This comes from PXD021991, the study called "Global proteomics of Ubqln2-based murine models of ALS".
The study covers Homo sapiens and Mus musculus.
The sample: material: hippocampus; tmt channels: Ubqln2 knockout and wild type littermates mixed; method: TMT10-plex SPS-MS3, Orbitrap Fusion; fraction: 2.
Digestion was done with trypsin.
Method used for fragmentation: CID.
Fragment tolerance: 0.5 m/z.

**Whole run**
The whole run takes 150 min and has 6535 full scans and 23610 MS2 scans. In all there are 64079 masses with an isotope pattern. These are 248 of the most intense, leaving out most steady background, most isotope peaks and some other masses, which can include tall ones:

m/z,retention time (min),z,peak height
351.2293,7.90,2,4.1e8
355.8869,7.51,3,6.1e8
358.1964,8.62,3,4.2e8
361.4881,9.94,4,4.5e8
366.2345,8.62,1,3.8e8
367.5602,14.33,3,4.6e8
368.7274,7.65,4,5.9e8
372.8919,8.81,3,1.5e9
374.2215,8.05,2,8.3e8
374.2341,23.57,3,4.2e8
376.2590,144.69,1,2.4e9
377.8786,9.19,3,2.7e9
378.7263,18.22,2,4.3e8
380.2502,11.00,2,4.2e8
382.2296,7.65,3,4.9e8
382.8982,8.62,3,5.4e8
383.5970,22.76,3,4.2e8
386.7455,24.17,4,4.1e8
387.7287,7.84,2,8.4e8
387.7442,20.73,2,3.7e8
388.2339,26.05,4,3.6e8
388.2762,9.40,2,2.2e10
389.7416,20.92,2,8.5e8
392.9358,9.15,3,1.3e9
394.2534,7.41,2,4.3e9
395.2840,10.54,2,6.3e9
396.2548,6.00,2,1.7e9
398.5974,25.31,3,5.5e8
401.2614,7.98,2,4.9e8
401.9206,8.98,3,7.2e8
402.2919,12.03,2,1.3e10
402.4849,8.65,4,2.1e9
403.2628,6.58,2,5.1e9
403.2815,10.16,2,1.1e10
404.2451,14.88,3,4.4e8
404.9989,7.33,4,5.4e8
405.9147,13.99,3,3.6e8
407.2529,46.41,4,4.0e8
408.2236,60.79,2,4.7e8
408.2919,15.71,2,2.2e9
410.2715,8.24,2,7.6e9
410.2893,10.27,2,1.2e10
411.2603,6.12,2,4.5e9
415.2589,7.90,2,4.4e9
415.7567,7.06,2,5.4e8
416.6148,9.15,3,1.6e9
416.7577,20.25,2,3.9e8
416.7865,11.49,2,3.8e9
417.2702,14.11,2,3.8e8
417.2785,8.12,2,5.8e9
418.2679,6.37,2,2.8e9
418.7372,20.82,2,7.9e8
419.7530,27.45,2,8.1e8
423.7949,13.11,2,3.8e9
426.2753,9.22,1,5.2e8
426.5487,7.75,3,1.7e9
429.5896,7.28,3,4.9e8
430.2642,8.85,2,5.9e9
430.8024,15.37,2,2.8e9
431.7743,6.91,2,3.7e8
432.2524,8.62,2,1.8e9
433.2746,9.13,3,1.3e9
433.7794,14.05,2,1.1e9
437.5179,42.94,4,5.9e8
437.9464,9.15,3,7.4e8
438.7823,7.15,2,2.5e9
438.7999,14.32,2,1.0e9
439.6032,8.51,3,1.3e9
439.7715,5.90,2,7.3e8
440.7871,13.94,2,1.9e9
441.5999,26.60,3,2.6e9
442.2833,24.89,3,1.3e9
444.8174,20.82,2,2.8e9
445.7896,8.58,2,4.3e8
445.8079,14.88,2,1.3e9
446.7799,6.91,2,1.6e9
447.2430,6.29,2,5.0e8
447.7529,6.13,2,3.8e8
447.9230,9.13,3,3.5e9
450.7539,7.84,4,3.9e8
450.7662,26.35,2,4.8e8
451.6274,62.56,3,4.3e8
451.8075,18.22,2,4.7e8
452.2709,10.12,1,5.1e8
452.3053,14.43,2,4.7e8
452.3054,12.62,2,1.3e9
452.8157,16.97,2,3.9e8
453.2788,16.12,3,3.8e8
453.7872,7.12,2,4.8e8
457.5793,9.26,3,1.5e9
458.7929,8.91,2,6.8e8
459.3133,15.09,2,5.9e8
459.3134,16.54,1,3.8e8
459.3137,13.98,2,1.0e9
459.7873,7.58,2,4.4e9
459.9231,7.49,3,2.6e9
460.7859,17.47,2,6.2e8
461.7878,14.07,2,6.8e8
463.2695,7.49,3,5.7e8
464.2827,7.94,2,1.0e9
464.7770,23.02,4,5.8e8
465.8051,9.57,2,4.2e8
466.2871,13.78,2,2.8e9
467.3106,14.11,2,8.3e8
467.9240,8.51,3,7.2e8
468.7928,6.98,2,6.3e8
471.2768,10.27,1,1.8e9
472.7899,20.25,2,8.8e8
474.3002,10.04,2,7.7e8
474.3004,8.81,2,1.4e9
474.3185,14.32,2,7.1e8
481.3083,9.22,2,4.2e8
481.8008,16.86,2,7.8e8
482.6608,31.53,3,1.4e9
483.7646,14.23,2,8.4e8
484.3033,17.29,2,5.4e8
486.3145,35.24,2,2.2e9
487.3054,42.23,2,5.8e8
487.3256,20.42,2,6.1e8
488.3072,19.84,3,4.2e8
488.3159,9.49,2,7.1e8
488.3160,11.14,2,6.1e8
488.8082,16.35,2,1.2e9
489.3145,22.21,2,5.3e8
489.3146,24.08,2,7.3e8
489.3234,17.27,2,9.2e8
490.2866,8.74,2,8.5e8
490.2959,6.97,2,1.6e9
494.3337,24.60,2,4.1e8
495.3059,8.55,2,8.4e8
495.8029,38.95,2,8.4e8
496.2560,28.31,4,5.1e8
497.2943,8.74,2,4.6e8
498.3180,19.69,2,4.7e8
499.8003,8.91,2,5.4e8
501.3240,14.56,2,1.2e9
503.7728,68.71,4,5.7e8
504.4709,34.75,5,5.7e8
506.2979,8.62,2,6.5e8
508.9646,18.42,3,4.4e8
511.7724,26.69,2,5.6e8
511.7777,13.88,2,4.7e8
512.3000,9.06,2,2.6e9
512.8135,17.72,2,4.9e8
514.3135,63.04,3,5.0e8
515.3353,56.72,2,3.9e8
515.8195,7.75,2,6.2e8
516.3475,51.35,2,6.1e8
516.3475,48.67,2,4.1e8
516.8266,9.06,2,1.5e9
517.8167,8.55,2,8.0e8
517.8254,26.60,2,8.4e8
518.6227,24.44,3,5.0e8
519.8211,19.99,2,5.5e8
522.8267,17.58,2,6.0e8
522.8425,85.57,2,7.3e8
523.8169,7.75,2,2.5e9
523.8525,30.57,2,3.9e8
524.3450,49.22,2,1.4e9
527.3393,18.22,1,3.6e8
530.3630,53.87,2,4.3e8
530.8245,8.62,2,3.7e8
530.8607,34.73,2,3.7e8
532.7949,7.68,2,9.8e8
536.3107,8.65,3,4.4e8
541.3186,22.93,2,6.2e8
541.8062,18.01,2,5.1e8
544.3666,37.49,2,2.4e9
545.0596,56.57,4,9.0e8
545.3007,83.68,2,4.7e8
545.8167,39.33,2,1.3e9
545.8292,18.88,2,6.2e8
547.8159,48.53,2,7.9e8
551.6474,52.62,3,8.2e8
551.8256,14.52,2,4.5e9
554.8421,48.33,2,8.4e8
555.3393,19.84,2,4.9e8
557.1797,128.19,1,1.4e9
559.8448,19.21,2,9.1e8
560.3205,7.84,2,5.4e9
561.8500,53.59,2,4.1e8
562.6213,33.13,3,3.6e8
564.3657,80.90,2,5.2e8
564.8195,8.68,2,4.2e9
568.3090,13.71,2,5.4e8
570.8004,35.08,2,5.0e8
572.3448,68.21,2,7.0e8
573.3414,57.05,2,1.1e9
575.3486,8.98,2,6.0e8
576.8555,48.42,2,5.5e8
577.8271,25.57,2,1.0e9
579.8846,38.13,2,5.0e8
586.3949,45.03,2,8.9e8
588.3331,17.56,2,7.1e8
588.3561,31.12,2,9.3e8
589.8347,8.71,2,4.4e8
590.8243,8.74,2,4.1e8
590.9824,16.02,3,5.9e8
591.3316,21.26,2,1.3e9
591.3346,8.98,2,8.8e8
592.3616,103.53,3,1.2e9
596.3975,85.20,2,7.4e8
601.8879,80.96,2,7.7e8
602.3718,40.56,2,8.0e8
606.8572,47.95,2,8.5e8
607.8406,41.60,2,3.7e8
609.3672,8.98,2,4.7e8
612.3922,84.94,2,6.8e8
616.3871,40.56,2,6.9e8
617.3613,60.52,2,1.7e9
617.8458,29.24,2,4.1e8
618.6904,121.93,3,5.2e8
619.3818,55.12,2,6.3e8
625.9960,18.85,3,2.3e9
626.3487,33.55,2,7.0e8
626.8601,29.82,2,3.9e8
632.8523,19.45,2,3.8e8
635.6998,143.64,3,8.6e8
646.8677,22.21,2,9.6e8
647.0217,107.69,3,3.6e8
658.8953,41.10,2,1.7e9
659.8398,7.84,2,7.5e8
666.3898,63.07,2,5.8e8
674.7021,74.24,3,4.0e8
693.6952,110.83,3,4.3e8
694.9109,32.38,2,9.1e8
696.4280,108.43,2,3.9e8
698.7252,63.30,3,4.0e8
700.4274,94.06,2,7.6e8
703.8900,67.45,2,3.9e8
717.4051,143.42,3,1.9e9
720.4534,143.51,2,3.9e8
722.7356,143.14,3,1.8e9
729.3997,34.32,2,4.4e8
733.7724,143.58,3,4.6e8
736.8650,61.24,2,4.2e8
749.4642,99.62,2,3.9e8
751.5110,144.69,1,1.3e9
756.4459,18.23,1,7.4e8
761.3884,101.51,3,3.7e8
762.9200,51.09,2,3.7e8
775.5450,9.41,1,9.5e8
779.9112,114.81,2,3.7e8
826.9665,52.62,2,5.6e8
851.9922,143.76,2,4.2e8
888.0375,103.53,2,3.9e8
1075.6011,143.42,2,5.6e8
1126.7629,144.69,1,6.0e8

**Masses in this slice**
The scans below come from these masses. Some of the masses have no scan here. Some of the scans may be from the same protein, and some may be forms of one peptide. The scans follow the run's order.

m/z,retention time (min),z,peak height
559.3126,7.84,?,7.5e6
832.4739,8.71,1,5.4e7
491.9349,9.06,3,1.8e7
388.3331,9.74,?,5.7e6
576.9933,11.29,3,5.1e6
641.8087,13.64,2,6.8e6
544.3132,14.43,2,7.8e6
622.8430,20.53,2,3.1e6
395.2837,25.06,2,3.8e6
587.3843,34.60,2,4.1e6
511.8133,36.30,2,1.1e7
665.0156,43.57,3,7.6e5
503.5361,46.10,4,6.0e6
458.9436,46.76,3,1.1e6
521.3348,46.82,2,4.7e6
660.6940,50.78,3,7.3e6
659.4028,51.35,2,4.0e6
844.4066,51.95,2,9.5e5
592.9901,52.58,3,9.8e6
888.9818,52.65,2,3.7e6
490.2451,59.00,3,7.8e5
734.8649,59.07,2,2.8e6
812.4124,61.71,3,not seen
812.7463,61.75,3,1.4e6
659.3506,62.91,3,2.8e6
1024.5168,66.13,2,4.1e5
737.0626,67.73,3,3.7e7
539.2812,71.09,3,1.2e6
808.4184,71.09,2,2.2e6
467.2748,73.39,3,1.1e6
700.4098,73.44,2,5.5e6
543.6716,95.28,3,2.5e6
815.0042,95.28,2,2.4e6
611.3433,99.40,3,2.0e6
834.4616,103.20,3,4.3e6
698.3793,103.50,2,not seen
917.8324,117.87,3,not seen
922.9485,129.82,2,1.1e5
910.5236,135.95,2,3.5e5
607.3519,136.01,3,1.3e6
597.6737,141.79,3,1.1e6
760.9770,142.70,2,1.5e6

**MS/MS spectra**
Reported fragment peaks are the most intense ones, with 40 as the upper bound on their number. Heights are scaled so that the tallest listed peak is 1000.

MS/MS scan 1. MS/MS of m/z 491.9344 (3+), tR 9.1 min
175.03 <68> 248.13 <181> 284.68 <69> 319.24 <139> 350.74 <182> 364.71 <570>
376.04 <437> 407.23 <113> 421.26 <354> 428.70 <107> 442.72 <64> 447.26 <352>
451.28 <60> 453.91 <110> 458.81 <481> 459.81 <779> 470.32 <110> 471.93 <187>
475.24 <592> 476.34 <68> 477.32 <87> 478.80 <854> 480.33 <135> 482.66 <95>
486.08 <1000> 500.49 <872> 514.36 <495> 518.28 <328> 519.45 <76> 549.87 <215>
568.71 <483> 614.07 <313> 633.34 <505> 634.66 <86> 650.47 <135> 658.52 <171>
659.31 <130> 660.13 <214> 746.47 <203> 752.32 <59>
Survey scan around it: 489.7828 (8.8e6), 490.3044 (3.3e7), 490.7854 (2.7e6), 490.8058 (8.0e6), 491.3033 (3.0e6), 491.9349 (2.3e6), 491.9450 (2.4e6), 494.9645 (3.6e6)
What each peak is: 486.08 -> p-H2O^3+; 478.80 -> b6^2+; 364.71 -> b4^2+; 633.34 -> y4; 514.36 -> b7^2+; 421.26 -> b5^2+; 447.26 -> y2; 518.28 -> y3; 549.87 -> b8^2+; 746.47 -> y5; 453.91 -> y6^2+; 519.45 -> y3 M+1; 284.68 -> b3^2+
Candidate: (tmt)-SNHC(cam)LDAAK(tmt) [confident, 99%]
From: GDNF family receptor alpha-2 (Gfra2, O08842)

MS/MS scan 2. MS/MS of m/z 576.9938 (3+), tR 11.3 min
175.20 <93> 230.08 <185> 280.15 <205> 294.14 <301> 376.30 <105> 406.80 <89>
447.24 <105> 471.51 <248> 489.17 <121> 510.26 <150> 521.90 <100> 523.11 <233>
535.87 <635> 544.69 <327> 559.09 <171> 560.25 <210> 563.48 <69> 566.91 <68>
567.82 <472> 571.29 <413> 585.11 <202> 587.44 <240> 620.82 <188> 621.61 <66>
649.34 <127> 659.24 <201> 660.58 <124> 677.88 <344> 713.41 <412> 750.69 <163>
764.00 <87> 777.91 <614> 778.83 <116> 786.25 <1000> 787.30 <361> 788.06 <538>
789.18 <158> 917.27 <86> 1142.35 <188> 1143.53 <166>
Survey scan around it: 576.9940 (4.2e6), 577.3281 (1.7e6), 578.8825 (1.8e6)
What each peak is: 535.87 -> b5^2+; 777.91 -> b11^2+; 788.06 -> y8; 571.29 -> p-H2O^3+; 713.41 -> b10^2+; 677.88 -> b9^2+; 294.14 -> b1^2+; 471.51 -> b4^2+; 587.44 -> b1; 523.11 -> y10^2+; 560.25 -> y6; 585.11 -> b6^2+; 659.24 -> y7; 620.82 -> b7^2+; 1142.35 -> y11; 1143.53 -> y11 M+1; 789.18 -> y8 M+1; 649.34 -> b8^2+; 489.17 -> y5; 175.20 -> y1; 406.80 -> b3^2+; 917.27 -> y9; 563.48 -> y11-NH3^2+
Candidate: (tmt)-K(tmt)PQEEVAGGAER [confident, 99%]
From: G-protein coupled receptor-associated sorting protein 2 (Gprasp2, Q8BUY8)

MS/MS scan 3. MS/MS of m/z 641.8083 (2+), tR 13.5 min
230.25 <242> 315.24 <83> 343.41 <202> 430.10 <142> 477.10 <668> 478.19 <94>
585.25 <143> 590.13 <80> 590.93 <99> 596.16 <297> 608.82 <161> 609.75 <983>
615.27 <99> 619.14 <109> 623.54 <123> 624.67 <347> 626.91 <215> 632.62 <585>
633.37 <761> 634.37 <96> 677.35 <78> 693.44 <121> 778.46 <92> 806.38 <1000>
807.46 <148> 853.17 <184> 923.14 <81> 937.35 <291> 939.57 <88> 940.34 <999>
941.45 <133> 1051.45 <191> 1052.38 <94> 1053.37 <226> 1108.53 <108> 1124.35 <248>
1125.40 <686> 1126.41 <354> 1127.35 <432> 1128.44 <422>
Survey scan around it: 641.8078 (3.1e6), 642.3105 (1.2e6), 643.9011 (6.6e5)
What each peak is: 806.38 -> b5; 940.34 -> y8; 477.10 -> y4; 632.62 -> p-H2O^2+; 937.35 -> b6; 343.41 -> b1; 1051.45 -> b7; 853.17 -> y7; 807.46 -> b5 M+1; 430.10 -> b2; 941.45 -> y8 M+1; 693.44 -> y6; 1108.53 -> b8; 1052.38 -> b7 M+1; 478.19 -> y4 M+1; 315.24 -> a1; 590.13 -> b3; 677.35 -> b4
Candidate: (tmt)-LSC(cam)SEMNGR [confident, 99%]
From: Calsyntenin-3 (Clstn3, Q99JH7)

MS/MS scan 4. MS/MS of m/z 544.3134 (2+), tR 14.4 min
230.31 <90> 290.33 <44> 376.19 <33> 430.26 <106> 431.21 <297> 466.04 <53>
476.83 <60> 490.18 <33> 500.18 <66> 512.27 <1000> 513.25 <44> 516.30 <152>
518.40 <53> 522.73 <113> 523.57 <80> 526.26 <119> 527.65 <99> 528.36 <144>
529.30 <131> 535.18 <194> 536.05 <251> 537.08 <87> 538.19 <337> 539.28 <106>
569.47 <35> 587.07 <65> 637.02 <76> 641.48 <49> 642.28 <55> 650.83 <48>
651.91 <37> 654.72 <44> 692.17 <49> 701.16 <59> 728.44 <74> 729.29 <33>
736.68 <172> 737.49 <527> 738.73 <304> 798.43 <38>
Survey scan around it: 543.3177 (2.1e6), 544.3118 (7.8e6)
What each peak is: nothing assigned
Candidate: no reliable match

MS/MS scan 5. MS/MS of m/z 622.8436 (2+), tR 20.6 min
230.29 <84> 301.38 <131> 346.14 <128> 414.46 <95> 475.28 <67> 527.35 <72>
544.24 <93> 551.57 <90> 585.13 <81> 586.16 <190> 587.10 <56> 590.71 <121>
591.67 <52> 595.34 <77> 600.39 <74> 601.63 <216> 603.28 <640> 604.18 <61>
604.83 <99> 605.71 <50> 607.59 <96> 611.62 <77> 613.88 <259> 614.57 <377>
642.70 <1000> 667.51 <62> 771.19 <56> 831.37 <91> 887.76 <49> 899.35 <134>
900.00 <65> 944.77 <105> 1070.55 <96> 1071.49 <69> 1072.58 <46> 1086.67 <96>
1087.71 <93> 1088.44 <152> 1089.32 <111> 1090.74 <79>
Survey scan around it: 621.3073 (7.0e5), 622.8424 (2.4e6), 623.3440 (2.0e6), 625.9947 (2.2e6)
What each peak is: 642.70 -> b4; 603.28 -> y5; 613.88 -> p-H2O^2+; 586.16 -> y5-NH3; 899.35 -> b6; 301.38 -> b1; 346.14 -> y3; 1070.55 -> b8; 414.46 -> b2; 831.37 -> y7; 527.35 -> b3; 1071.49 -> b8 M+1; 475.28 -> y4; 604.18 -> y5 M+1; 587.10 -> y5-NH3 M+1
Candidate: (tmt)-ALLDQEGNR [confident, 99%]
From: RAS guanyl-releasing protein 2 (Rasgrp2, Q9QUG9)

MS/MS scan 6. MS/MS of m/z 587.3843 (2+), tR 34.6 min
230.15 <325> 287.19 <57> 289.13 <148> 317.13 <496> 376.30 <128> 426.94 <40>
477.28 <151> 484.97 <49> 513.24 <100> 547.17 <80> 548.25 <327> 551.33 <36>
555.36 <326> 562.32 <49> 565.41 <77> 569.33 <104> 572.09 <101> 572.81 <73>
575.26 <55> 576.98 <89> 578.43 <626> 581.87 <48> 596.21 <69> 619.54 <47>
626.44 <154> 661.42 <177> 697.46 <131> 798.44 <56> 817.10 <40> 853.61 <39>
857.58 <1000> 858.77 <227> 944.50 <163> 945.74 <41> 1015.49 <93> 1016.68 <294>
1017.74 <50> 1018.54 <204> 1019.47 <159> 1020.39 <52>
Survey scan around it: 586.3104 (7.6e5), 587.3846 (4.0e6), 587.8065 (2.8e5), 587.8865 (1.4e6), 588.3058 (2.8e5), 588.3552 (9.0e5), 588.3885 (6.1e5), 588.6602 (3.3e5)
What each peak is: 857.58 -> y6; 578.43 -> p-H2O^2+; 317.13 -> b1; 548.25 -> y3; 858.77 -> y6 M+1; 661.42 -> y4; 626.44 -> b4; 477.28 -> y2; 289.13 -> a1; 697.46 -> b5; 376.30 -> y1; 513.24 -> b3; 798.44 -> b6
Candidate: (tmt)-SPVLATK(tmt) [probable, 95%]
From: Solute carrier family 26 member 6 (Slc26a6, Q8CIW6)

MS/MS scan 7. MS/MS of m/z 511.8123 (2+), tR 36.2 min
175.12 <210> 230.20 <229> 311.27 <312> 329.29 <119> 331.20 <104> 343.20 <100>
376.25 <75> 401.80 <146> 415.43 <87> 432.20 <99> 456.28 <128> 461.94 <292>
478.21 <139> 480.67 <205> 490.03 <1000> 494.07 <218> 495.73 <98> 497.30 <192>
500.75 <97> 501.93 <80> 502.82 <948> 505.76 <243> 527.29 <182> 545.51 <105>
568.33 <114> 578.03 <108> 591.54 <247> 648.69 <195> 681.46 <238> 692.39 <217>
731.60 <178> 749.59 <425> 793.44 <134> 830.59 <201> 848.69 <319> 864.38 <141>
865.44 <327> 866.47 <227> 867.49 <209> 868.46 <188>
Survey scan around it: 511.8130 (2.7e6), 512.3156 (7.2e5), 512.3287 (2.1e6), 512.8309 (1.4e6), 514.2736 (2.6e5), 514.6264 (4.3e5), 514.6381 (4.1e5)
What each peak is: 502.82 -> p-H2O^2+; 749.59 -> b5; 848.69 -> b6; 591.54 -> b3; 692.39 -> y6; 175.12 -> y1; 830.59 -> b6-H2O; 648.69 -> b4; 731.60 -> b5-H2O; 478.21 -> b2; 545.51 -> y5; 331.20 -> b1; 432.20 -> y4; 415.43 -> y4-NH3
Candidate: (tmt)-TFIGTVR [confident, 99%]
From: Solute carrier family 12 member 6 (Slc12a6, Q924N4)

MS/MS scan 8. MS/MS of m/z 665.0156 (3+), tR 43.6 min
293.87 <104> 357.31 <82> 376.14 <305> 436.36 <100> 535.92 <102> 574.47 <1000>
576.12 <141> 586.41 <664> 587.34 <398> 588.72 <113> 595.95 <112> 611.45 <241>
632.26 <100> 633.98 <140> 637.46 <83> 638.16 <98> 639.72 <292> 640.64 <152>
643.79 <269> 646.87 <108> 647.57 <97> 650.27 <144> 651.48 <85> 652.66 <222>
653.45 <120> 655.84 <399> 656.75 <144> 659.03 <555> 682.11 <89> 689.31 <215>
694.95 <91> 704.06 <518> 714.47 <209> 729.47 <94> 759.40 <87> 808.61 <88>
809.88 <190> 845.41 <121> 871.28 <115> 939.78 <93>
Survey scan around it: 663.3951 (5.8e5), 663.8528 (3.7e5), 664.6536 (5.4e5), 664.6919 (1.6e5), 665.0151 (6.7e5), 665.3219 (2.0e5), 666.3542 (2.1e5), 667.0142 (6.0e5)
What each peak is: 574.47 -> b9^2+; 586.41 -> y3; 704.06 -> b11^2+; 376.14 -> y1; 639.72 -> b10^2+; 714.47 -> y4; 845.41 -> y5; 871.28 -> b7; 293.87 -> y3^2+; 436.36 -> b7^2+; 632.26 -> y9^2+; 729.47 -> b5; 694.95 -> b11-H2O^2+
Candidate: (tmt)-QQDGAAAM(ox)EMQPLK(tmt) at M+1 [probable, 85%] / something unlisted [unlikely, 15%]
From: Plasma membrane calcium-transporting ATPase 2 (Atp2b2, Q9R0K7)

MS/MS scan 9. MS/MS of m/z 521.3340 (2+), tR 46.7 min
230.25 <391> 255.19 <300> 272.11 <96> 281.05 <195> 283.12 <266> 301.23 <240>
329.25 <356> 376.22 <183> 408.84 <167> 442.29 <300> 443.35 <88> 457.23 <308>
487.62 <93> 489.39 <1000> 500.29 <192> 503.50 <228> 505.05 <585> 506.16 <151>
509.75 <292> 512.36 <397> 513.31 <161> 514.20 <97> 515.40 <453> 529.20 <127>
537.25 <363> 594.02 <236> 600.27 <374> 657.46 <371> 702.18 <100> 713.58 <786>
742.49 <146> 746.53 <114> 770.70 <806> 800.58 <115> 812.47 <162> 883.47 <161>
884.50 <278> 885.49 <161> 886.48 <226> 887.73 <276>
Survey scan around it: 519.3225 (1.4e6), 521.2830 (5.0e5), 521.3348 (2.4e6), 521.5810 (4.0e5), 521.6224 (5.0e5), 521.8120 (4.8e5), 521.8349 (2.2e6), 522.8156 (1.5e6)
What each peak is: 770.70 -> b6; 713.58 -> y7; 512.36 -> p-H2O^2+; 600.27 -> y6; 657.46 -> b5; 329.25 -> b1; 442.29 -> y4 or b2; 301.23 -> a1; 529.20 -> y5; 272.11 -> y2
Candidate: (tmt)-VLASGLPR [confident, 99%]
From: Ankyrin repeat- and BTB/POZ domain-containing protein 3 (Abtb3, Q6GQW0)

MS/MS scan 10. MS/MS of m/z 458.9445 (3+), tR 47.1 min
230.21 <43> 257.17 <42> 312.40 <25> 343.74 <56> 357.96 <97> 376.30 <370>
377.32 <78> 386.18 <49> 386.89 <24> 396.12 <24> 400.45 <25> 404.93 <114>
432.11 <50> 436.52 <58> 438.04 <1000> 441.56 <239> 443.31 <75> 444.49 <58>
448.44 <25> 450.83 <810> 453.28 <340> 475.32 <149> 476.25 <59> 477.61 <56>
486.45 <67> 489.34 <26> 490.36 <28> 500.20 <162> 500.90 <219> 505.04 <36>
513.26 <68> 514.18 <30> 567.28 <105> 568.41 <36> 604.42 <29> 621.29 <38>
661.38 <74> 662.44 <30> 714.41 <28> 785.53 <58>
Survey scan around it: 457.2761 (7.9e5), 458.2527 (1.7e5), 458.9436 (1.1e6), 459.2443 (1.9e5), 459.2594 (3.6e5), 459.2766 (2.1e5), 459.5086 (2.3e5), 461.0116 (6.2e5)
What each peak is: 450.83 -> b6^2+; 376.30 -> y1; 453.28 -> p-H2O^3+; 441.56 -> b6-H2O^2+; 500.20 -> b7^2+; 475.32 -> y2; 404.93 -> y5^2+; 567.28 -> b3; 357.96 -> b4^2+; 377.32 -> y1 M+1; 661.38 -> y4; 476.25 -> y2 M+1; 386.18 -> b5^2+; 568.41 -> b3 M+1; 662.44 -> y4 M+1; 604.42 -> y3; 714.41 -> b4
Candidate: (tmt)-HSLFGEVK(tmt) [confident, 99%]
From: Melanoma-associated antigen D1 (Tro, Q6DIC6)

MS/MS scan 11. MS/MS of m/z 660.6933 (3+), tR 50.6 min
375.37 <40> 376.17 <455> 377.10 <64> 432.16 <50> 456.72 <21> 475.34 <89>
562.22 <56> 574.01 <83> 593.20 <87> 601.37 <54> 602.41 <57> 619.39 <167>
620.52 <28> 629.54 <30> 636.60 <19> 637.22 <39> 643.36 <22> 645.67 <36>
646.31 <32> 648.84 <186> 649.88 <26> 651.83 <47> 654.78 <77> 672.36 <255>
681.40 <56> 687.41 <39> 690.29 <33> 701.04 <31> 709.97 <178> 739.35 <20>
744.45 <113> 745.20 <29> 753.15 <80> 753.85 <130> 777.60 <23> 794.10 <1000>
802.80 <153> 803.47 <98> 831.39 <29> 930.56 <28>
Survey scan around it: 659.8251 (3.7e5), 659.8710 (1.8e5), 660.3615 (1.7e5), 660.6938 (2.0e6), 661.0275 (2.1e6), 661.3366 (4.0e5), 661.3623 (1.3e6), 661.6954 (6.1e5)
What each peak is: 794.10 -> b16-H2O^2+; 376.17 -> y1; 672.36 -> b13-H2O^2+ or y5-H2O; 709.97 -> b14^2+; 619.39 -> y4; 802.80 -> b16^2+; 753.85 -> b15^2+; 744.45 -> b6; 475.34 -> y2; 593.20 -> b11-H2O^2+; 574.01 -> b10^2+; 377.10 -> y1 M+1; 681.40 -> b13^2+; 601.37 -> y4-H2O; 687.41 -> b5; 831.39 -> b7; 930.56 -> b8; 620.52 -> y4 M+1; 777.60 -> y6; 456.72 -> b8-H2O^2+; 739.35 -> y14^2+
Candidate: (tmt)-ASDLAGSVDTGSAGSVK(tmt) [confident, 99%]
From: Caskin-1 (Caskin1, Q6P9K8)

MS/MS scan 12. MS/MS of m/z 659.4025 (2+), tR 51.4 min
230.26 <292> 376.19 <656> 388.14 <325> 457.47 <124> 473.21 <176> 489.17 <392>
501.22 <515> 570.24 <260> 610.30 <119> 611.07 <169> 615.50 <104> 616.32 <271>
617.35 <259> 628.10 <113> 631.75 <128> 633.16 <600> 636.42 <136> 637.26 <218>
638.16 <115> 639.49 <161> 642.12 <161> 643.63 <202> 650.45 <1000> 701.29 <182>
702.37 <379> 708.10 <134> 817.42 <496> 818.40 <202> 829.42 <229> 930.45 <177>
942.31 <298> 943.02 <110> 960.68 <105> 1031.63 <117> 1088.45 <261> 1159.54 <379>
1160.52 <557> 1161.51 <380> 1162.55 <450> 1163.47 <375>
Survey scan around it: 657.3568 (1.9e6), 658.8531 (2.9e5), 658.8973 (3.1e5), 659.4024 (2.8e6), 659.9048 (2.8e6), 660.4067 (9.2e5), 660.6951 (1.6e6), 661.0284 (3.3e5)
What each peak is: 650.45 -> p-H2O^2+; 376.19 -> y1; 501.22 -> b3; 817.42 -> y5; 489.17 -> y2; 388.14 -> b2; 942.31 -> b7; 829.42 -> b6; 818.40 -> y5 M+1; 930.45 -> y6; 473.21 -> a3; 1031.63 -> y7
Candidate: (tmt)-GTLC(cam)PALK(tmt) [probable, 95%]
From: Small G protein signaling modulator 3 (Sgsm3, Q8VCZ6)

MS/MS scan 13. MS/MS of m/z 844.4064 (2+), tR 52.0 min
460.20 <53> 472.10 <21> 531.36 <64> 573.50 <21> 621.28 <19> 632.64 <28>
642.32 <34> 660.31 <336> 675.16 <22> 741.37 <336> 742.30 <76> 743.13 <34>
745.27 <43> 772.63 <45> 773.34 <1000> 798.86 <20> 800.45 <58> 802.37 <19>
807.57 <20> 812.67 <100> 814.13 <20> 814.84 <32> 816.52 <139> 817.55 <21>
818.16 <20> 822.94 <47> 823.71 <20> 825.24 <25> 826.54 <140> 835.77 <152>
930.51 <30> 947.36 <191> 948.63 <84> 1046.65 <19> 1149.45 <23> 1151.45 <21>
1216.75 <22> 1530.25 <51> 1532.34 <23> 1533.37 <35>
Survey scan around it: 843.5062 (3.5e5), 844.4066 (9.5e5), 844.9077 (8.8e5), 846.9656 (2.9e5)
What each peak is: 741.37 -> y6; 947.36 -> b7; 742.30 -> y6 M+1; 930.51 -> b7-NH3; 1151.45 -> b9; 573.50 -> b4; 472.10 -> b3
Candidate: (tmt)-NGATC(cam)VDGFNTFR [probable, 90%]
From: Versican core protein (Vcan, Q62059)

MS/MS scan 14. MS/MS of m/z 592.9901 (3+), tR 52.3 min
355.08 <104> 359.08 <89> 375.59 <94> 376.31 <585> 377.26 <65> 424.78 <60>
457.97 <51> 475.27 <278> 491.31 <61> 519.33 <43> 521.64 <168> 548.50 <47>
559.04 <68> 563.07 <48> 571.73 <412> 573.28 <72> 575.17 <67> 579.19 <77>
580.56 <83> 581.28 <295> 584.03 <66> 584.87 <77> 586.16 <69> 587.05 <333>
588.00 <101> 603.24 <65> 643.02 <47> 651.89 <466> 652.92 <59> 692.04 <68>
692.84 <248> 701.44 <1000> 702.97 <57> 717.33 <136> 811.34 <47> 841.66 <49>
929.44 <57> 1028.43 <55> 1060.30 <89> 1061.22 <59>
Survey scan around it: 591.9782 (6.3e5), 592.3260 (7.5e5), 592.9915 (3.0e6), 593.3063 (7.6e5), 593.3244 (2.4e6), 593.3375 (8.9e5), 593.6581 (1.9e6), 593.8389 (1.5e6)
What each peak is: 701.44 -> b11^2+; 376.31 -> y1; 651.89 -> b10^2+; 587.05 -> p-H2O^3+; 475.27 -> y2 or y6^2+; 521.64 -> b8-H2O^2+; 717.33 -> y4; 1060.30 -> b8; 559.04 -> b3; 377.26 -> y1 M+1; 603.24 -> y3; 424.78 -> y5^2+; 1061.22 -> b8 M+1; 929.44 -> b7
Candidate: (tmt)-ELSPDGTMNQVK(tmt) [confident, 99%]
From: Apolipoprotein D (Apod, P51910)

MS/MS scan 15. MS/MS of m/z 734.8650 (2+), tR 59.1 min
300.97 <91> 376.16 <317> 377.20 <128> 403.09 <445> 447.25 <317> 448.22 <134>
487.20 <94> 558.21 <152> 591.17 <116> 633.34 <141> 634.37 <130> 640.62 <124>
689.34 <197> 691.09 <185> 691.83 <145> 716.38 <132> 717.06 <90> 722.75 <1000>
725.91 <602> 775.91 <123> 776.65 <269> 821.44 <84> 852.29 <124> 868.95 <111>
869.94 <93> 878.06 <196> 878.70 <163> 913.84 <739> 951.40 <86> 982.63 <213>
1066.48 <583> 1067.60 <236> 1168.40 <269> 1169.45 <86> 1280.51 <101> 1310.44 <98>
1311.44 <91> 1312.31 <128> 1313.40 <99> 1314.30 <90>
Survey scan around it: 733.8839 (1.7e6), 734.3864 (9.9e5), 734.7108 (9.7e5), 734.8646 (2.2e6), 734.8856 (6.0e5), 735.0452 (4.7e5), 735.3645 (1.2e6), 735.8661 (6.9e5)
What each peak is: 725.91 -> p-H2O^2+; 1066.48 -> b7; 403.09 -> y3; 447.25 -> y7-H2O^2+; 1168.40 -> y9; 1067.60 -> b7 M+1; 689.34 -> b4; 558.21 -> b3; 852.29 -> b5; 487.20 -> b2; 300.97 -> b1; 1169.45 -> y9 M+1; 951.40 -> b6
Candidate: (tmt)-AWAMYVDNNR [confident, 99%]
From: E3 ubiquitin-protein ligase TRIM9 (Trim9, Q8C7M3) (or a close relative)

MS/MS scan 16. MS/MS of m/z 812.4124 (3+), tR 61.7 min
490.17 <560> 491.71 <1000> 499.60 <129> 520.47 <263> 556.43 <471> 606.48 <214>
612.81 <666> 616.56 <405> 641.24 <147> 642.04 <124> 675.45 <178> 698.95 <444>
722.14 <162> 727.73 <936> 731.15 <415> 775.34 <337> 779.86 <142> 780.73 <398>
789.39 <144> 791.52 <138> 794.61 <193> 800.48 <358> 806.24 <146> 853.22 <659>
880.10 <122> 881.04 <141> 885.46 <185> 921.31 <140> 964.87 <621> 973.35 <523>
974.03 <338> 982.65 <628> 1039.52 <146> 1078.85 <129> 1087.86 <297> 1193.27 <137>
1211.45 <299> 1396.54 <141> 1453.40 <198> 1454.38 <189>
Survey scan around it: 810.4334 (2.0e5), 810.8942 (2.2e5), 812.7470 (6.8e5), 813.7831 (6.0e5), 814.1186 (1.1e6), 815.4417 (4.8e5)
What each peak is: 491.71 -> y10^2+; 727.73 -> b12^2+; 612.81 -> b9^2+; 853.22 -> b15^2+; 982.65 -> y10; 490.17 -> y4; 973.35 -> b18^2+; 556.43 -> b8^2+; 698.95 -> b11^2+; 731.15 -> y7; 1211.45 -> y13; 1087.86 -> b20^2+; 520.47 -> y11^2+; 606.48 -> y13^2+; 885.46 -> y9; 641.24 -> b10^2+; 1039.52 -> y11; 1396.54 -> b11; 921.31 -> b17-H2O^2+ or b17-NH3^2+; 499.60 -> b7^2+
Candidate: (tmt)-HISSSQELLGDGPPGPGSPMSR [probable, 90%]
From: Caskin-1 (Caskin1, Q6P9K8)

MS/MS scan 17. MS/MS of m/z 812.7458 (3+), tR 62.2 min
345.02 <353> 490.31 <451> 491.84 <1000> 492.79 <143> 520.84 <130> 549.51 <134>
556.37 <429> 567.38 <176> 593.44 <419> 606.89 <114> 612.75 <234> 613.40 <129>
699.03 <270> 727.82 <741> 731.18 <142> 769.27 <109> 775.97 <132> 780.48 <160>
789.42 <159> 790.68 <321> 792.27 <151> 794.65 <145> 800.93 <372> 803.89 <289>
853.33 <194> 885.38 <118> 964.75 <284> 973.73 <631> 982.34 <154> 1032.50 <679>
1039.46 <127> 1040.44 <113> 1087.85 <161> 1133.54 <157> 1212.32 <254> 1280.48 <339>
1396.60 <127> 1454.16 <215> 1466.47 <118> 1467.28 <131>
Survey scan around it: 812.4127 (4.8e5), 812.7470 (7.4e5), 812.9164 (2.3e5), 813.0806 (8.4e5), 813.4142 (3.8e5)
What each peak is: 491.84 -> y10^2+; 727.82 -> b12^2+; 973.73 -> b18^2+; 490.31 -> y4; 556.37 -> b8^2+; 964.75 -> b18-H2O^2+; 699.03 -> b11^2+; 612.75 -> b9^2+; 853.33 -> b15^2+; 567.38 -> b3; 1087.85 -> b20^2+; 982.34 -> y10; 731.18 -> y7; 549.51 -> b3-H2O; 775.97 -> b13^2+; 1039.46 -> y11; 1396.60 -> b11; 885.38 -> y9
Candidate: (tmt)-HISSSQELLGDGPPGPGSPMSR at M+1 [probable, 90%]
From: Caskin-1 (Caskin1, Q6P9K8)

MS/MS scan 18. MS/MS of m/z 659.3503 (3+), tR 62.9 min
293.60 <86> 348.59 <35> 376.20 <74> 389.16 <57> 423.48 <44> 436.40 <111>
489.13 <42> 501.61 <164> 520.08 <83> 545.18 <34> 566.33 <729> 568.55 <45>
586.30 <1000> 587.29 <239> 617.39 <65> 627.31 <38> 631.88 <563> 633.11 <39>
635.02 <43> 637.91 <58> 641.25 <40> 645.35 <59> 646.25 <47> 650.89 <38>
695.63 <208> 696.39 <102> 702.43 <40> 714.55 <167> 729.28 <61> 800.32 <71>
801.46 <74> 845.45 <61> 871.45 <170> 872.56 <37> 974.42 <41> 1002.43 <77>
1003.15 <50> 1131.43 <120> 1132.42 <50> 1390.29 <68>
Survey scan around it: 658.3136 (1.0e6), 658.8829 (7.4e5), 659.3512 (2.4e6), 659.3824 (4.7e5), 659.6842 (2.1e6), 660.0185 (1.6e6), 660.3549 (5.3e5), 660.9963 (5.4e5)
What each peak is: 586.30 -> y3; 566.33 -> b9^2+; 631.88 -> b10^2+; 587.29 -> y3 M+1; 695.63 -> b11^2+; 871.45 -> b7; 714.55 -> y4; 501.61 -> b8^2+; 1131.43 -> b9; 436.40 -> b7^2+; 293.60 -> y3^2+; 1002.43 -> b8; 376.20 -> y1; 800.32 -> b6; 845.45 -> y5; 729.28 -> b5; 1132.42 -> b9 M+1; 974.42 -> y6; 641.25 -> b4-NH3; 650.89 -> y10-H2O^2+; 872.56 -> b7 M+1
Candidate: (tmt)-QQDGAAAMEMQPLK(tmt) [confident, 99%]
From: Plasma membrane calcium-transporting ATPase 2 (Atp2b2, Q9R0K7)

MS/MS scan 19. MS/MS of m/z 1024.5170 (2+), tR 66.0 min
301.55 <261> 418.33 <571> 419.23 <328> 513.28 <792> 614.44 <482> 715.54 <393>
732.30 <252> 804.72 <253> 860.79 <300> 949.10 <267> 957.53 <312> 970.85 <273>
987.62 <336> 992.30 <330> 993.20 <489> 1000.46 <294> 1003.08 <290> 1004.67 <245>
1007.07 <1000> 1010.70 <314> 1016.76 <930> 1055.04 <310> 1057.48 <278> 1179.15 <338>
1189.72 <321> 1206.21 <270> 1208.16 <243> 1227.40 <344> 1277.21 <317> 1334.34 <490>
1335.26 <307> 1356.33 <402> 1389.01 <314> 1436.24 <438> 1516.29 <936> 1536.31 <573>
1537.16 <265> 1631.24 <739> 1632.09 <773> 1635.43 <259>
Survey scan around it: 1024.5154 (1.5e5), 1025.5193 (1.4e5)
What each peak is: 513.28 -> b3; 418.33 -> y3; 614.44 -> b4; 715.54 -> b5; 992.30 -> y8; 957.53 -> b8; 301.55 -> b1; 732.30 -> y6-NH3
Candidate: (tmt)-ALVTTGANVNETDDWGR [probable, 90%]
From: Serine/threonine-protein phosphatase 6 regulatory ankyrin repeat subunit B (Ankrd44, B2RXR6)

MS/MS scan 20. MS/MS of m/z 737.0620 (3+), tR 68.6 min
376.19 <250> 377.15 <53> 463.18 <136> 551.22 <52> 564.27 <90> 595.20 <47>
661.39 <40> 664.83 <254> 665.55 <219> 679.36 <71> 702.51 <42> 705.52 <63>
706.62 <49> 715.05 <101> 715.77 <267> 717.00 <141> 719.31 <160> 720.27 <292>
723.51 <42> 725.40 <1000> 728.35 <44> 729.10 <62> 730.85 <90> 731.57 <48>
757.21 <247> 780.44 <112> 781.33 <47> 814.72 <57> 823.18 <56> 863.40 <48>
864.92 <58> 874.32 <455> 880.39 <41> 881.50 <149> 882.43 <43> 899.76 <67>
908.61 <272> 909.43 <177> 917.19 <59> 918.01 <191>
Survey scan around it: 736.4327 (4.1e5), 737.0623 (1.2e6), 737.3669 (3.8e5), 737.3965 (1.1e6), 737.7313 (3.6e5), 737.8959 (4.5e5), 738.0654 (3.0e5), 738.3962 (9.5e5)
What each peak is: 874.32 -> b15^2+; 908.61 -> b16-H2O^2+; 715.77 -> b12^2+; 664.83 -> b11^2+; 376.19 -> y1; 881.50 -> y6; 463.18 -> y2; 780.44 -> y5; 564.27 -> y3; 679.36 -> y4; 377.15 -> y1 M+1; 551.22 -> b9^2+; 863.40 -> y6-H2O; 781.33 -> y5 M+1; 882.43 -> y6 M+1; 661.39 -> y4-H2O
Candidate: (tmt)-NNSAIDSGINLTTDTSK(tmt) [probable, 90%]
From: Plasma membrane calcium-transporting ATPase 2 (Atp2b2, Q9R0K7)

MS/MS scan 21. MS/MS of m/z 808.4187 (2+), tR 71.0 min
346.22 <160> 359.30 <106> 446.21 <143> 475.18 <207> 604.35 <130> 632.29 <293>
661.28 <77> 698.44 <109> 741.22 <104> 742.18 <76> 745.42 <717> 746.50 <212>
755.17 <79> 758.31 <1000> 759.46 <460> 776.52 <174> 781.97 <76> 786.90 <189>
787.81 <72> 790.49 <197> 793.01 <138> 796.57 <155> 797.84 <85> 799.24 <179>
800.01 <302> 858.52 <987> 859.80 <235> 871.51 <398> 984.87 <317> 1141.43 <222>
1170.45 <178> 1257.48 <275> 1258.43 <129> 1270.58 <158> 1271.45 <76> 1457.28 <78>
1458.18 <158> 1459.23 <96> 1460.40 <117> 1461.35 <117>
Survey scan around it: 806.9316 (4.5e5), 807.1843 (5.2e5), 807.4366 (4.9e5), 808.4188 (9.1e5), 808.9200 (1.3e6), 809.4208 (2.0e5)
What each peak is: 758.31 -> y7; 858.52 -> b5; 745.42 -> b4; 759.46 -> y7 M+1; 871.51 -> y8; 984.87 -> y9; 632.29 -> b3; 1257.48 -> y11; 1141.43 -> b8; 746.50 -> b4 M+1; 475.18 -> y4; 799.24 -> p-H2O^2+; 1170.45 -> y10; 346.22 -> y3; 1270.58 -> b9; 446.21 -> b2; 604.35 -> y5 or a3; 1258.43 -> y11 M+1; 359.30 -> b1; 741.22 -> y7-NH3; 661.28 -> y6; 1271.45 -> b9 M+1
Candidate: (tmt)-ESWLLPGEEGNR [confident, 99%]
From: G-protein coupled receptor-associated sorting protein 2 (Gprasp2, Q8BUY8)

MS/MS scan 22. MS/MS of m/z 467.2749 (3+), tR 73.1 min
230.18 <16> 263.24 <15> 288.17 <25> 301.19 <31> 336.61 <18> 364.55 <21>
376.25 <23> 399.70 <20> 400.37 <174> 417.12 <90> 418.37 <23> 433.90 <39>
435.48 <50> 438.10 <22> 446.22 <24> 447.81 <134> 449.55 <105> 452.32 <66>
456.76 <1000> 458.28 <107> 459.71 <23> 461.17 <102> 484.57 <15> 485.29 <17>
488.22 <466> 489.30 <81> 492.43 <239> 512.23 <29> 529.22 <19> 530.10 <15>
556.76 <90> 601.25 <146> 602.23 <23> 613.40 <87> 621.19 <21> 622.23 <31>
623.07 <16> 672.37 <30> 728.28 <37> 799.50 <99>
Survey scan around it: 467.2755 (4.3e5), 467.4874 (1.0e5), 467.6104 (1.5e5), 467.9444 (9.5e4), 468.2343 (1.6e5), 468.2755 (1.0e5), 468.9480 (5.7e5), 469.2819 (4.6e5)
What each peak is: 456.76 -> b8^2+; 488.22 -> y4; 492.43 -> b9^2+; 400.37 -> b7^2+; 601.25 -> y5; 447.81 -> b8-H2O^2+; 458.28 -> y9^2+; 799.50 -> b7; 417.12 -> y3; 556.76 -> b10^2+; 613.40 -> b5 or b11^2+; 489.30 -> y4 M+1; 728.28 -> b6; 301.19 -> b1; 672.37 -> y6; 288.17 -> y2; 602.23 -> y5 M+1; 485.29 -> b3
Candidate: (tmt)-ALAAGDAIAEIR [confident, 99%]
From: Dual specificity protein phosphatase 23 (Dusp23, Q6NT99)

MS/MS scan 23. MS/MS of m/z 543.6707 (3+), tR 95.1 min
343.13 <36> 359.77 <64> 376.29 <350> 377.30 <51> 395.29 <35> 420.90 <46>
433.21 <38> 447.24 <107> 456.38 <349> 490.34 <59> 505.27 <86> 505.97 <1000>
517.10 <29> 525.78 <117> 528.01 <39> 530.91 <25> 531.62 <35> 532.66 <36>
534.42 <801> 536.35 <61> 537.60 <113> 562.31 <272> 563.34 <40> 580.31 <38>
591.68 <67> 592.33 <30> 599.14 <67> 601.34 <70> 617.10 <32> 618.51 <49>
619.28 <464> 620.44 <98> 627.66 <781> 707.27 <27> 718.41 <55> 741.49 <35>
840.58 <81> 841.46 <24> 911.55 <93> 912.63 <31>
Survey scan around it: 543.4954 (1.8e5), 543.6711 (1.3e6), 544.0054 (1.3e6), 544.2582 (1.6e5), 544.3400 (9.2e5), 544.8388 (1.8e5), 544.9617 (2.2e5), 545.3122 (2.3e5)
What each peak is: 505.97 -> b8^2+; 534.42 -> b9^2+; 627.66 -> b11^2+; 619.28 -> y4; 376.29 -> y1; 456.38 -> b7^2+; 562.31 -> y3; 525.78 -> b9-H2O^2+ or b9-NH3^2+; 537.60 -> p-H2O^3+; 447.24 -> y2; 620.44 -> y4 M+1; 911.55 -> b7; 840.58 -> b6; 601.34 -> y4-H2O; 359.77 -> y5^2+; 718.41 -> y5; 377.30 -> y1 M+1; 420.90 -> b6^2+; 563.34 -> y3 M+1; 343.13 -> b1; 741.49 -> b5; 395.29 -> y6^2+; 912.63 -> b7 M+1; 841.46 -> b6 M+1
Candidate: (tmt)-LSTPLVAVGN(deam)AK(tmt) [confident, 99%]
From: CLIP-associating protein 2 (Clasp2, Q8BRT1)

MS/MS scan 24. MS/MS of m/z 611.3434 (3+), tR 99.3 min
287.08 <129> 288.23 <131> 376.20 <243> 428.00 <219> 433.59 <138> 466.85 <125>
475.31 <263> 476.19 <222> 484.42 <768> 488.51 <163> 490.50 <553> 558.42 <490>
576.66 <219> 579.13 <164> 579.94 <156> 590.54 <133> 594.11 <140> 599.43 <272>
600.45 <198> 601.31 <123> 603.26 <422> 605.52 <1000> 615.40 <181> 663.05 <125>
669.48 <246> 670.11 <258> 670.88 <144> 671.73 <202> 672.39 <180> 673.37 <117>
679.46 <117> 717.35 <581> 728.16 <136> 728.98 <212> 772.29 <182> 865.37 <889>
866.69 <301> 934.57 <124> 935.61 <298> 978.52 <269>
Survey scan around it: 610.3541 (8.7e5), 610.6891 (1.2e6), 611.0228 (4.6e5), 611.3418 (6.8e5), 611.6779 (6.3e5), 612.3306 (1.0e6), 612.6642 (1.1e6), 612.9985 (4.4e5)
What each peak is: 605.52 -> p-H2O^3+; 865.37 -> b5; 484.42 -> y6^2+; 717.35 -> y4; 558.42 -> b7^2+; 603.26 -> y3; 978.52 -> b6; 376.20 -> y1; 428.00 -> y5^2+; 728.98 -> b10^2+; 671.73 -> b9^2+; 615.40 -> b8^2+; 663.05 -> y9^2+ or b9-H2O^2+
Candidate: (tmt)-MFIEDLHNLNK(tmt) [confident, 99%]
From: Large ribosomal subunit protein mL51 (Mrpl51, Q9CPY1)

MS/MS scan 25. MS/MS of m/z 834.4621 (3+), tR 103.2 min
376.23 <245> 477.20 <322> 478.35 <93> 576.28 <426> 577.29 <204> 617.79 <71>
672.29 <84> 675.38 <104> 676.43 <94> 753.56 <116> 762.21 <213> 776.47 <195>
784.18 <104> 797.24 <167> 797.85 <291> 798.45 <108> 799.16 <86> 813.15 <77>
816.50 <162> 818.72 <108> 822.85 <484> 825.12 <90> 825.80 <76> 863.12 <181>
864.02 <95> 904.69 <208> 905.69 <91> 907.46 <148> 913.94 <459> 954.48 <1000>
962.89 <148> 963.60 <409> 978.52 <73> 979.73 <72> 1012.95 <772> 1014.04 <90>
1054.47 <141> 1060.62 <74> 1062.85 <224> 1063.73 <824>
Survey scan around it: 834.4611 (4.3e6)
What each peak is: 1012.95 -> b18^2+; 913.94 -> b16^2+; 576.28 -> y3; 477.20 -> y2; 797.85 -> b14^2+; 376.23 -> y1; 1062.85 -> b19^2+; 762.21 -> b13^2+; 776.47 -> y5; 863.12 -> b15^2+; 907.46 -> y6; 962.89 -> b17^2+ or y17^2+; 1054.47 -> b19-NH3^2+ or b19-H2O^2+; 675.38 -> y4; 478.35 -> y2 M+1; 978.52 -> y7; 617.79 -> b10^2+
Candidate: (tmt)-LPHAGEAQLSGTMAMTVVTK(tmt) at M+1 [probable, 85%] / (tmt)-LPHAGEAQ(deam)LSGTMAMTVVTK(tmt) [unlikely, 15%]
From: Phosphofurin acidic cluster sorting protein 1 (Pacs1, Q8K212)

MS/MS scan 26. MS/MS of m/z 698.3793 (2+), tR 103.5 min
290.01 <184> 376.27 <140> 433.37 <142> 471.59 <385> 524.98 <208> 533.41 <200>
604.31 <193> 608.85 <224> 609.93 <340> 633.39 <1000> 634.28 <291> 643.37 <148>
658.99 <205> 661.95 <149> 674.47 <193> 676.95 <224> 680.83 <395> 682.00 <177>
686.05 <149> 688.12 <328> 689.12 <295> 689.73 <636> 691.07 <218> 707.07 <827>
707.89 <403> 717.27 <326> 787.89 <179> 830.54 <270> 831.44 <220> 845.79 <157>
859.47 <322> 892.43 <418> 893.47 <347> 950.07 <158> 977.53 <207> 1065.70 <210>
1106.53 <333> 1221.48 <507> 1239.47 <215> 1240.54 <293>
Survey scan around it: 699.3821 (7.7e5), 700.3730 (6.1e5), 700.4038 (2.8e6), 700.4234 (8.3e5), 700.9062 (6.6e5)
What each peak is: 689.73 -> p-H2O^2+; 1221.48 -> b9; 1106.53 -> b8; 717.27 -> b5; 830.54 -> b6; 1065.70 -> y9; 977.53 -> b7; 533.41 -> b3 or y9^2+; 604.31 -> b4; 290.01 -> y2
Candidate: (tmt)-TAMALLFEDR [confident, 99%]
From: Lactosylceramide alpha-2,3-sialyltransferase (St3gal5, O88829)

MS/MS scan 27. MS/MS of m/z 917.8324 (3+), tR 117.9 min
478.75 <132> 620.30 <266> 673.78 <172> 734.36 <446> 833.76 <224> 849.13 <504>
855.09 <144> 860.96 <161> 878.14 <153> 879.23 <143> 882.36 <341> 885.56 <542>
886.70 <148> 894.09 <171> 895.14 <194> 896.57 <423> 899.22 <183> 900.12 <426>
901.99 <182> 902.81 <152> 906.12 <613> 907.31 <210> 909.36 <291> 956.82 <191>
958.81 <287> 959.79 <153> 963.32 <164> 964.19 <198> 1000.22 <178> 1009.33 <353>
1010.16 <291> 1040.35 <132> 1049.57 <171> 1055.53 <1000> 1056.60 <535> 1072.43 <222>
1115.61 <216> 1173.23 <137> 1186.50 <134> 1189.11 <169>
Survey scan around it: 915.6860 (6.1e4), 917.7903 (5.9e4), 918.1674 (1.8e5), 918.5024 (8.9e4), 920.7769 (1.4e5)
What each peak is: 1055.53 -> b9; 885.56 -> b7; 1056.60 -> b9 M+1; 849.13 -> y13^2+; 734.36 -> y4; 1009.33 -> b18^2+; 620.30 -> y3; 1072.43 -> y8; 1189.11 -> b21^2+; 886.70 -> b7 M+1; 1186.50 -> y9
Candidate: (tmt)-ALAETGIAVPSYYNPAAVNPM(ox)K(tmt) [probable, 90%]
From: Arginine/serine-rich coiled-coil protein 2 (Rsrc2, A2RTL5)

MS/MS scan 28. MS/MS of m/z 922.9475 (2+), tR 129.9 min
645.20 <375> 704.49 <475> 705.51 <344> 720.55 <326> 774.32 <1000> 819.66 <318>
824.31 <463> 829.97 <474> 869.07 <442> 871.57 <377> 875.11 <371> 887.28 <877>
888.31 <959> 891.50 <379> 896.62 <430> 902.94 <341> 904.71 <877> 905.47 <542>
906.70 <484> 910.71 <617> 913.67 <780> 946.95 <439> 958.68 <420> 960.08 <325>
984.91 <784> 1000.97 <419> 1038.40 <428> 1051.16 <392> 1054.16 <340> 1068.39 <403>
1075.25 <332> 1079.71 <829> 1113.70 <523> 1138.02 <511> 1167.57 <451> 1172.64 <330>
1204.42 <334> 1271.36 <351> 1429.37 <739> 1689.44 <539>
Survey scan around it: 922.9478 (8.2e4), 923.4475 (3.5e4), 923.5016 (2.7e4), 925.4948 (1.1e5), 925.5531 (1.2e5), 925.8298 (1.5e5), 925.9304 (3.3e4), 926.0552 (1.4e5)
What each peak is: 774.32 -> b5; 887.28 -> b6; 913.67 -> p-H2O^2+; 1429.37 -> y13; 645.20 -> b4; 1271.36 -> y11
Candidate: (tmt)-WSAAEIMEAYSMAR [probable, 90%]
From: Voltage-gated potassium channel subunit beta-3 (Kcnab3, P97382)

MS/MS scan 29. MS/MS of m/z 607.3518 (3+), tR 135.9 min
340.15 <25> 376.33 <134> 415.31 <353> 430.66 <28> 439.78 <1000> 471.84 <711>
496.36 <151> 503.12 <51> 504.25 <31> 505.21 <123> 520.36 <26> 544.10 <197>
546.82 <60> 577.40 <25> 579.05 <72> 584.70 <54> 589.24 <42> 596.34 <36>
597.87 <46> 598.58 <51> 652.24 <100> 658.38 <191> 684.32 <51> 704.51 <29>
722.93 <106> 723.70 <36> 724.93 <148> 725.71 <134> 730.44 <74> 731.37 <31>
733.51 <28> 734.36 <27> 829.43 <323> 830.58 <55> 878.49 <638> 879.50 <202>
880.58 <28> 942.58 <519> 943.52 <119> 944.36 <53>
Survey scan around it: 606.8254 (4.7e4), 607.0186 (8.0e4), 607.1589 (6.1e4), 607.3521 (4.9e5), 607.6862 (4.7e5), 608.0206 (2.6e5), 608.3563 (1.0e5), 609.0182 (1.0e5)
What each peak is: 439.78 -> y5^2+; 471.84 -> b7^2+; 878.49 -> y5; 942.58 -> b7; 415.31 -> b6^2+; 829.43 -> b6; 879.50 -> y5 M+1; 658.38 -> b10^2+; 496.36 -> y6^2+; 376.33 -> y1; 505.21 -> y2; 943.52 -> b7 M+1; 722.93 -> b11^2+; 652.24 -> y3; 830.58 -> b6 M+1; 520.36 -> b8^2+
Candidate: (tmt)-MQLGAVLPEFEK(tmt) [confident, 99%]
From: Solute carrier family 25 member 16 (Slc25a16, Q8C0K5)

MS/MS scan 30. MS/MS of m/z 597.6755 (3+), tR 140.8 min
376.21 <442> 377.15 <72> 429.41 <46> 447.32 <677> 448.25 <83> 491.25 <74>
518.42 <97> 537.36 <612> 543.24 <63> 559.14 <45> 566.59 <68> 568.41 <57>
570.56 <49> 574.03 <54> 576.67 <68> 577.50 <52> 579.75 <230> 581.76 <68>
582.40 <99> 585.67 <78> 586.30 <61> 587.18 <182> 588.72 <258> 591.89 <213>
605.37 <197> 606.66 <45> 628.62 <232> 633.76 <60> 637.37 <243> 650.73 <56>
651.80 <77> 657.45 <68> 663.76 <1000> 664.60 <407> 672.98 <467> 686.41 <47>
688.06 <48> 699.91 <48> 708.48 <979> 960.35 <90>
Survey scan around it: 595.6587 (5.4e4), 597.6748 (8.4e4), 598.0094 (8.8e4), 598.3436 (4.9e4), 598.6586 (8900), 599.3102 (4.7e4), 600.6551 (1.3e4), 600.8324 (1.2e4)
What each peak is: 663.76 -> b10-H2O^2+; 708.48 -> b11^2+; 447.32 -> y2; 537.36 -> b7^2+; 672.98 -> b10^2+; 376.21 -> y1; 637.37 -> b9^2+; 628.62 -> b9-H2O^2+; 591.89 -> p-H2O^3+; 605.37 -> y4; 587.18 -> b3; 518.42 -> y3; 960.35 -> b6 or y7; 448.25 -> y2 M+1; 377.15 -> y1 M+1
Candidate: (tmt)-NNEIMELLSAAK(tmt) [confident, 99%]
From: Ankyrin repeat- and BTB/POZ domain-containing protein 3 (Abtb3, Q6GQW0)

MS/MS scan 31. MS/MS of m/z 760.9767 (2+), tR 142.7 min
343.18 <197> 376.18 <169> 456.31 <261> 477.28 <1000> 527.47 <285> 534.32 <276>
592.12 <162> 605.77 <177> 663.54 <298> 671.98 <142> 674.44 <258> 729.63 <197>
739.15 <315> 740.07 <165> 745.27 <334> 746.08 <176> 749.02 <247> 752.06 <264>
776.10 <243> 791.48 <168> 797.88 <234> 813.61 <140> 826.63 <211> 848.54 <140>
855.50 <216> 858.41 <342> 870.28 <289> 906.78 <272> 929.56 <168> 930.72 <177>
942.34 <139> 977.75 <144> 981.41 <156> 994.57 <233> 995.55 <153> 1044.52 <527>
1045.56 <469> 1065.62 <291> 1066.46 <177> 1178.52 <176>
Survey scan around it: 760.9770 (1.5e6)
What each peak is: 477.28 -> y2; 1044.52 -> b8; 858.41 -> b6; 745.27 -> b5; 663.54 -> y4; 1065.62 -> y8; 527.47 -> b3; 752.06 -> p-H2O^2+; 456.31 -> b2; 674.44 -> b4; 994.57 -> y7; 343.18 -> b1; 1066.46 -> y8 M+1; 1178.52 -> y9; 746.08 -> b5 M+1; 376.18 -> y1; 929.56 -> b7; 592.12 -> y3; 995.55 -> y7 M+1
Candidate: (tmt)-LLAFALADTK(tmt) [confident, 99%]
From: Anaphase-promoting complex subunit 4 (Anapc4, Q91W96)

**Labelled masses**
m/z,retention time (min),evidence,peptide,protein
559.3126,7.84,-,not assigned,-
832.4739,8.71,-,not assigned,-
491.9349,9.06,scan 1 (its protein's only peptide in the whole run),(tmt)-SNHC(cam)LDAAK(tmt),Gfra2 (rests on one peptide)
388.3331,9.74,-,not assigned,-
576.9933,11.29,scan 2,(tmt)-K(tmt)PQEEVAGGAER,Gprasp2
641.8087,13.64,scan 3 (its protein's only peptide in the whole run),(tmt)-LSC(cam)SEMNGR,Clstn3 (rests on one peptide)
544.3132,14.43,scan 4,not assigned,-
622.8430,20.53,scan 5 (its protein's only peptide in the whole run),(tmt)-ALLDQEGNR,Rasgrp2 (rests on one peptide)
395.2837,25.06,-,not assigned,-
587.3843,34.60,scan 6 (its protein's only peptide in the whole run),(tmt)-SPVLATK(tmt),Slc26a6 (rests on one peptide)
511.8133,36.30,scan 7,(tmt)-TFIGTVR,Slc12a6
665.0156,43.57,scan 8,(tmt)-QQDGAAAM(ox)EMQPLK(tmt) at M+1,Atp2b2
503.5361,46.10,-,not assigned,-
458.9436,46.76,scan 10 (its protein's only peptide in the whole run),(tmt)-HSLFGEVK(tmt),Tro (rests on one peptide)
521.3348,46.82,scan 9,(tmt)-VLASGLPR,Abtb3
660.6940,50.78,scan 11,(tmt)-ASDLAGSVDTGSAGSVK(tmt),Caskin1
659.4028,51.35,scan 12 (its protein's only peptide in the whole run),(tmt)-GTLC(cam)PALK(tmt),Sgsm3 (rests on one peptide)
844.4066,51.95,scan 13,(tmt)-NGATC(cam)VDGFNTFR,Vcan
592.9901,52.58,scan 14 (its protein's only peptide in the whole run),(tmt)-ELSPDGTMNQVK(tmt),Apod (rests on one peptide)
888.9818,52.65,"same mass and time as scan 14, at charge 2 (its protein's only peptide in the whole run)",(tmt)-ELSPDGTMNQVK(tmt),Apod (rests on one peptide)
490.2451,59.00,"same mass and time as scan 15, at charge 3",(tmt)-AWAMYVDNNR,Trim9 (or a close relative)
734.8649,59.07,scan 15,(tmt)-AWAMYVDNNR,Trim9 (or a close relative)
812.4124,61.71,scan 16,(tmt)-HISSSQELLGDGPPGPGSPMSR,Caskin1
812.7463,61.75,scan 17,(tmt)-HISSSQELLGDGPPGPGSPMSR at M+1,Caskin1
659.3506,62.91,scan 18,(tmt)-QQDGAAAMEMQPLK(tmt),Atp2b2
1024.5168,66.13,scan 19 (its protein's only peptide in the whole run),(tmt)-ALVTTGANVNETDDWGR,Ankrd44 (rests on one peptide)
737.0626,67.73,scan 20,(tmt)-NNSAIDSGINLTTDTSK(tmt),Atp2b2
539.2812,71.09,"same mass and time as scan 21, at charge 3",(tmt)-ESWLLPGEEGNR,Gprasp2
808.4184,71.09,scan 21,(tmt)-ESWLLPGEEGNR,Gprasp2
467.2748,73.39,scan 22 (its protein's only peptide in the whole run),(tmt)-ALAAGDAIAEIR,Dusp23 (rests on one peptide)
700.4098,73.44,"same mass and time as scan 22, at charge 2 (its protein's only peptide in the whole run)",(tmt)-ALAAGDAIAEIR,Dusp23 (rests on one peptide)
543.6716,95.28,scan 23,(tmt)-LSTPLVAVGN(deam)AK(tmt),Clasp2
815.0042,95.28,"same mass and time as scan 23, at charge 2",(tmt)-LSTPLVAVGN(deam)AK(tmt),Clasp2
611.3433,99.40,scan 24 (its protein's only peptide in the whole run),(tmt)-MFIEDLHNLNK(tmt),Mrpl51 (rests on one peptide)
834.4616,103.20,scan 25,(tmt)-LPHAGEAQLSGTMAMTVVTK(tmt) at M+1,Pacs1
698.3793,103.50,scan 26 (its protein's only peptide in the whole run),(tmt)-TAMALLFEDR,St3gal5 (rests on one peptide)
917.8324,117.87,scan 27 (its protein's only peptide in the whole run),(tmt)-ALAETGIAVPSYYNPAAVNPM(ox)K(tmt),Rsrc2 (rests on one peptide)
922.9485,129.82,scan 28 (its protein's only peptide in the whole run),(tmt)-WSAAEIMEAYSMAR,Kcnab3 (rests on one peptide)
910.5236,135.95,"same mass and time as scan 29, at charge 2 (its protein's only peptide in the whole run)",(tmt)-MQLGAVLPEFEK(tmt),Slc25a16 (rests on one peptide)
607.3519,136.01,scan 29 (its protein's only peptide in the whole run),(tmt)-MQLGAVLPEFEK(tmt),Slc25a16 (rests on one peptide)
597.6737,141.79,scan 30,(tmt)-NNEIMELLSAAK(tmt),Abtb3
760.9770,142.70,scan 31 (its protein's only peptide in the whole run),(tmt)-LLAFALADTK(tmt),Anapc4 (rests on one peptide)

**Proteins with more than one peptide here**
- Scans 2 and 21: 2 peptides of G-protein coupled receptor-associated sorting protein 2 (Gprasp2, Q8BUY8). These scans cover residues 17-28 and 328-339 of its 826 residues.
- Scans 8, 18 and 20: 2 peptides of Plasma membrane calcium-transporting ATPase 2 (Atp2b2, Q9R0K7). These scans cover residues 305-318 and 1164-1180 of its 1198 residues.
- Scans 9 and 30: 2 peptides of Ankyrin repeat- and BTB/POZ domain-containing protein 3 (Abtb3, Q6GQW0). These scans cover residues 252-259 and 997-1008 of its 1109 residues.
- Scans 11, 16 and 17: 2 peptides of Caskin-1 (Caskin1, Q6P9K8). These scans cover residues 706-727 and 988-1004 of its 1431 residues.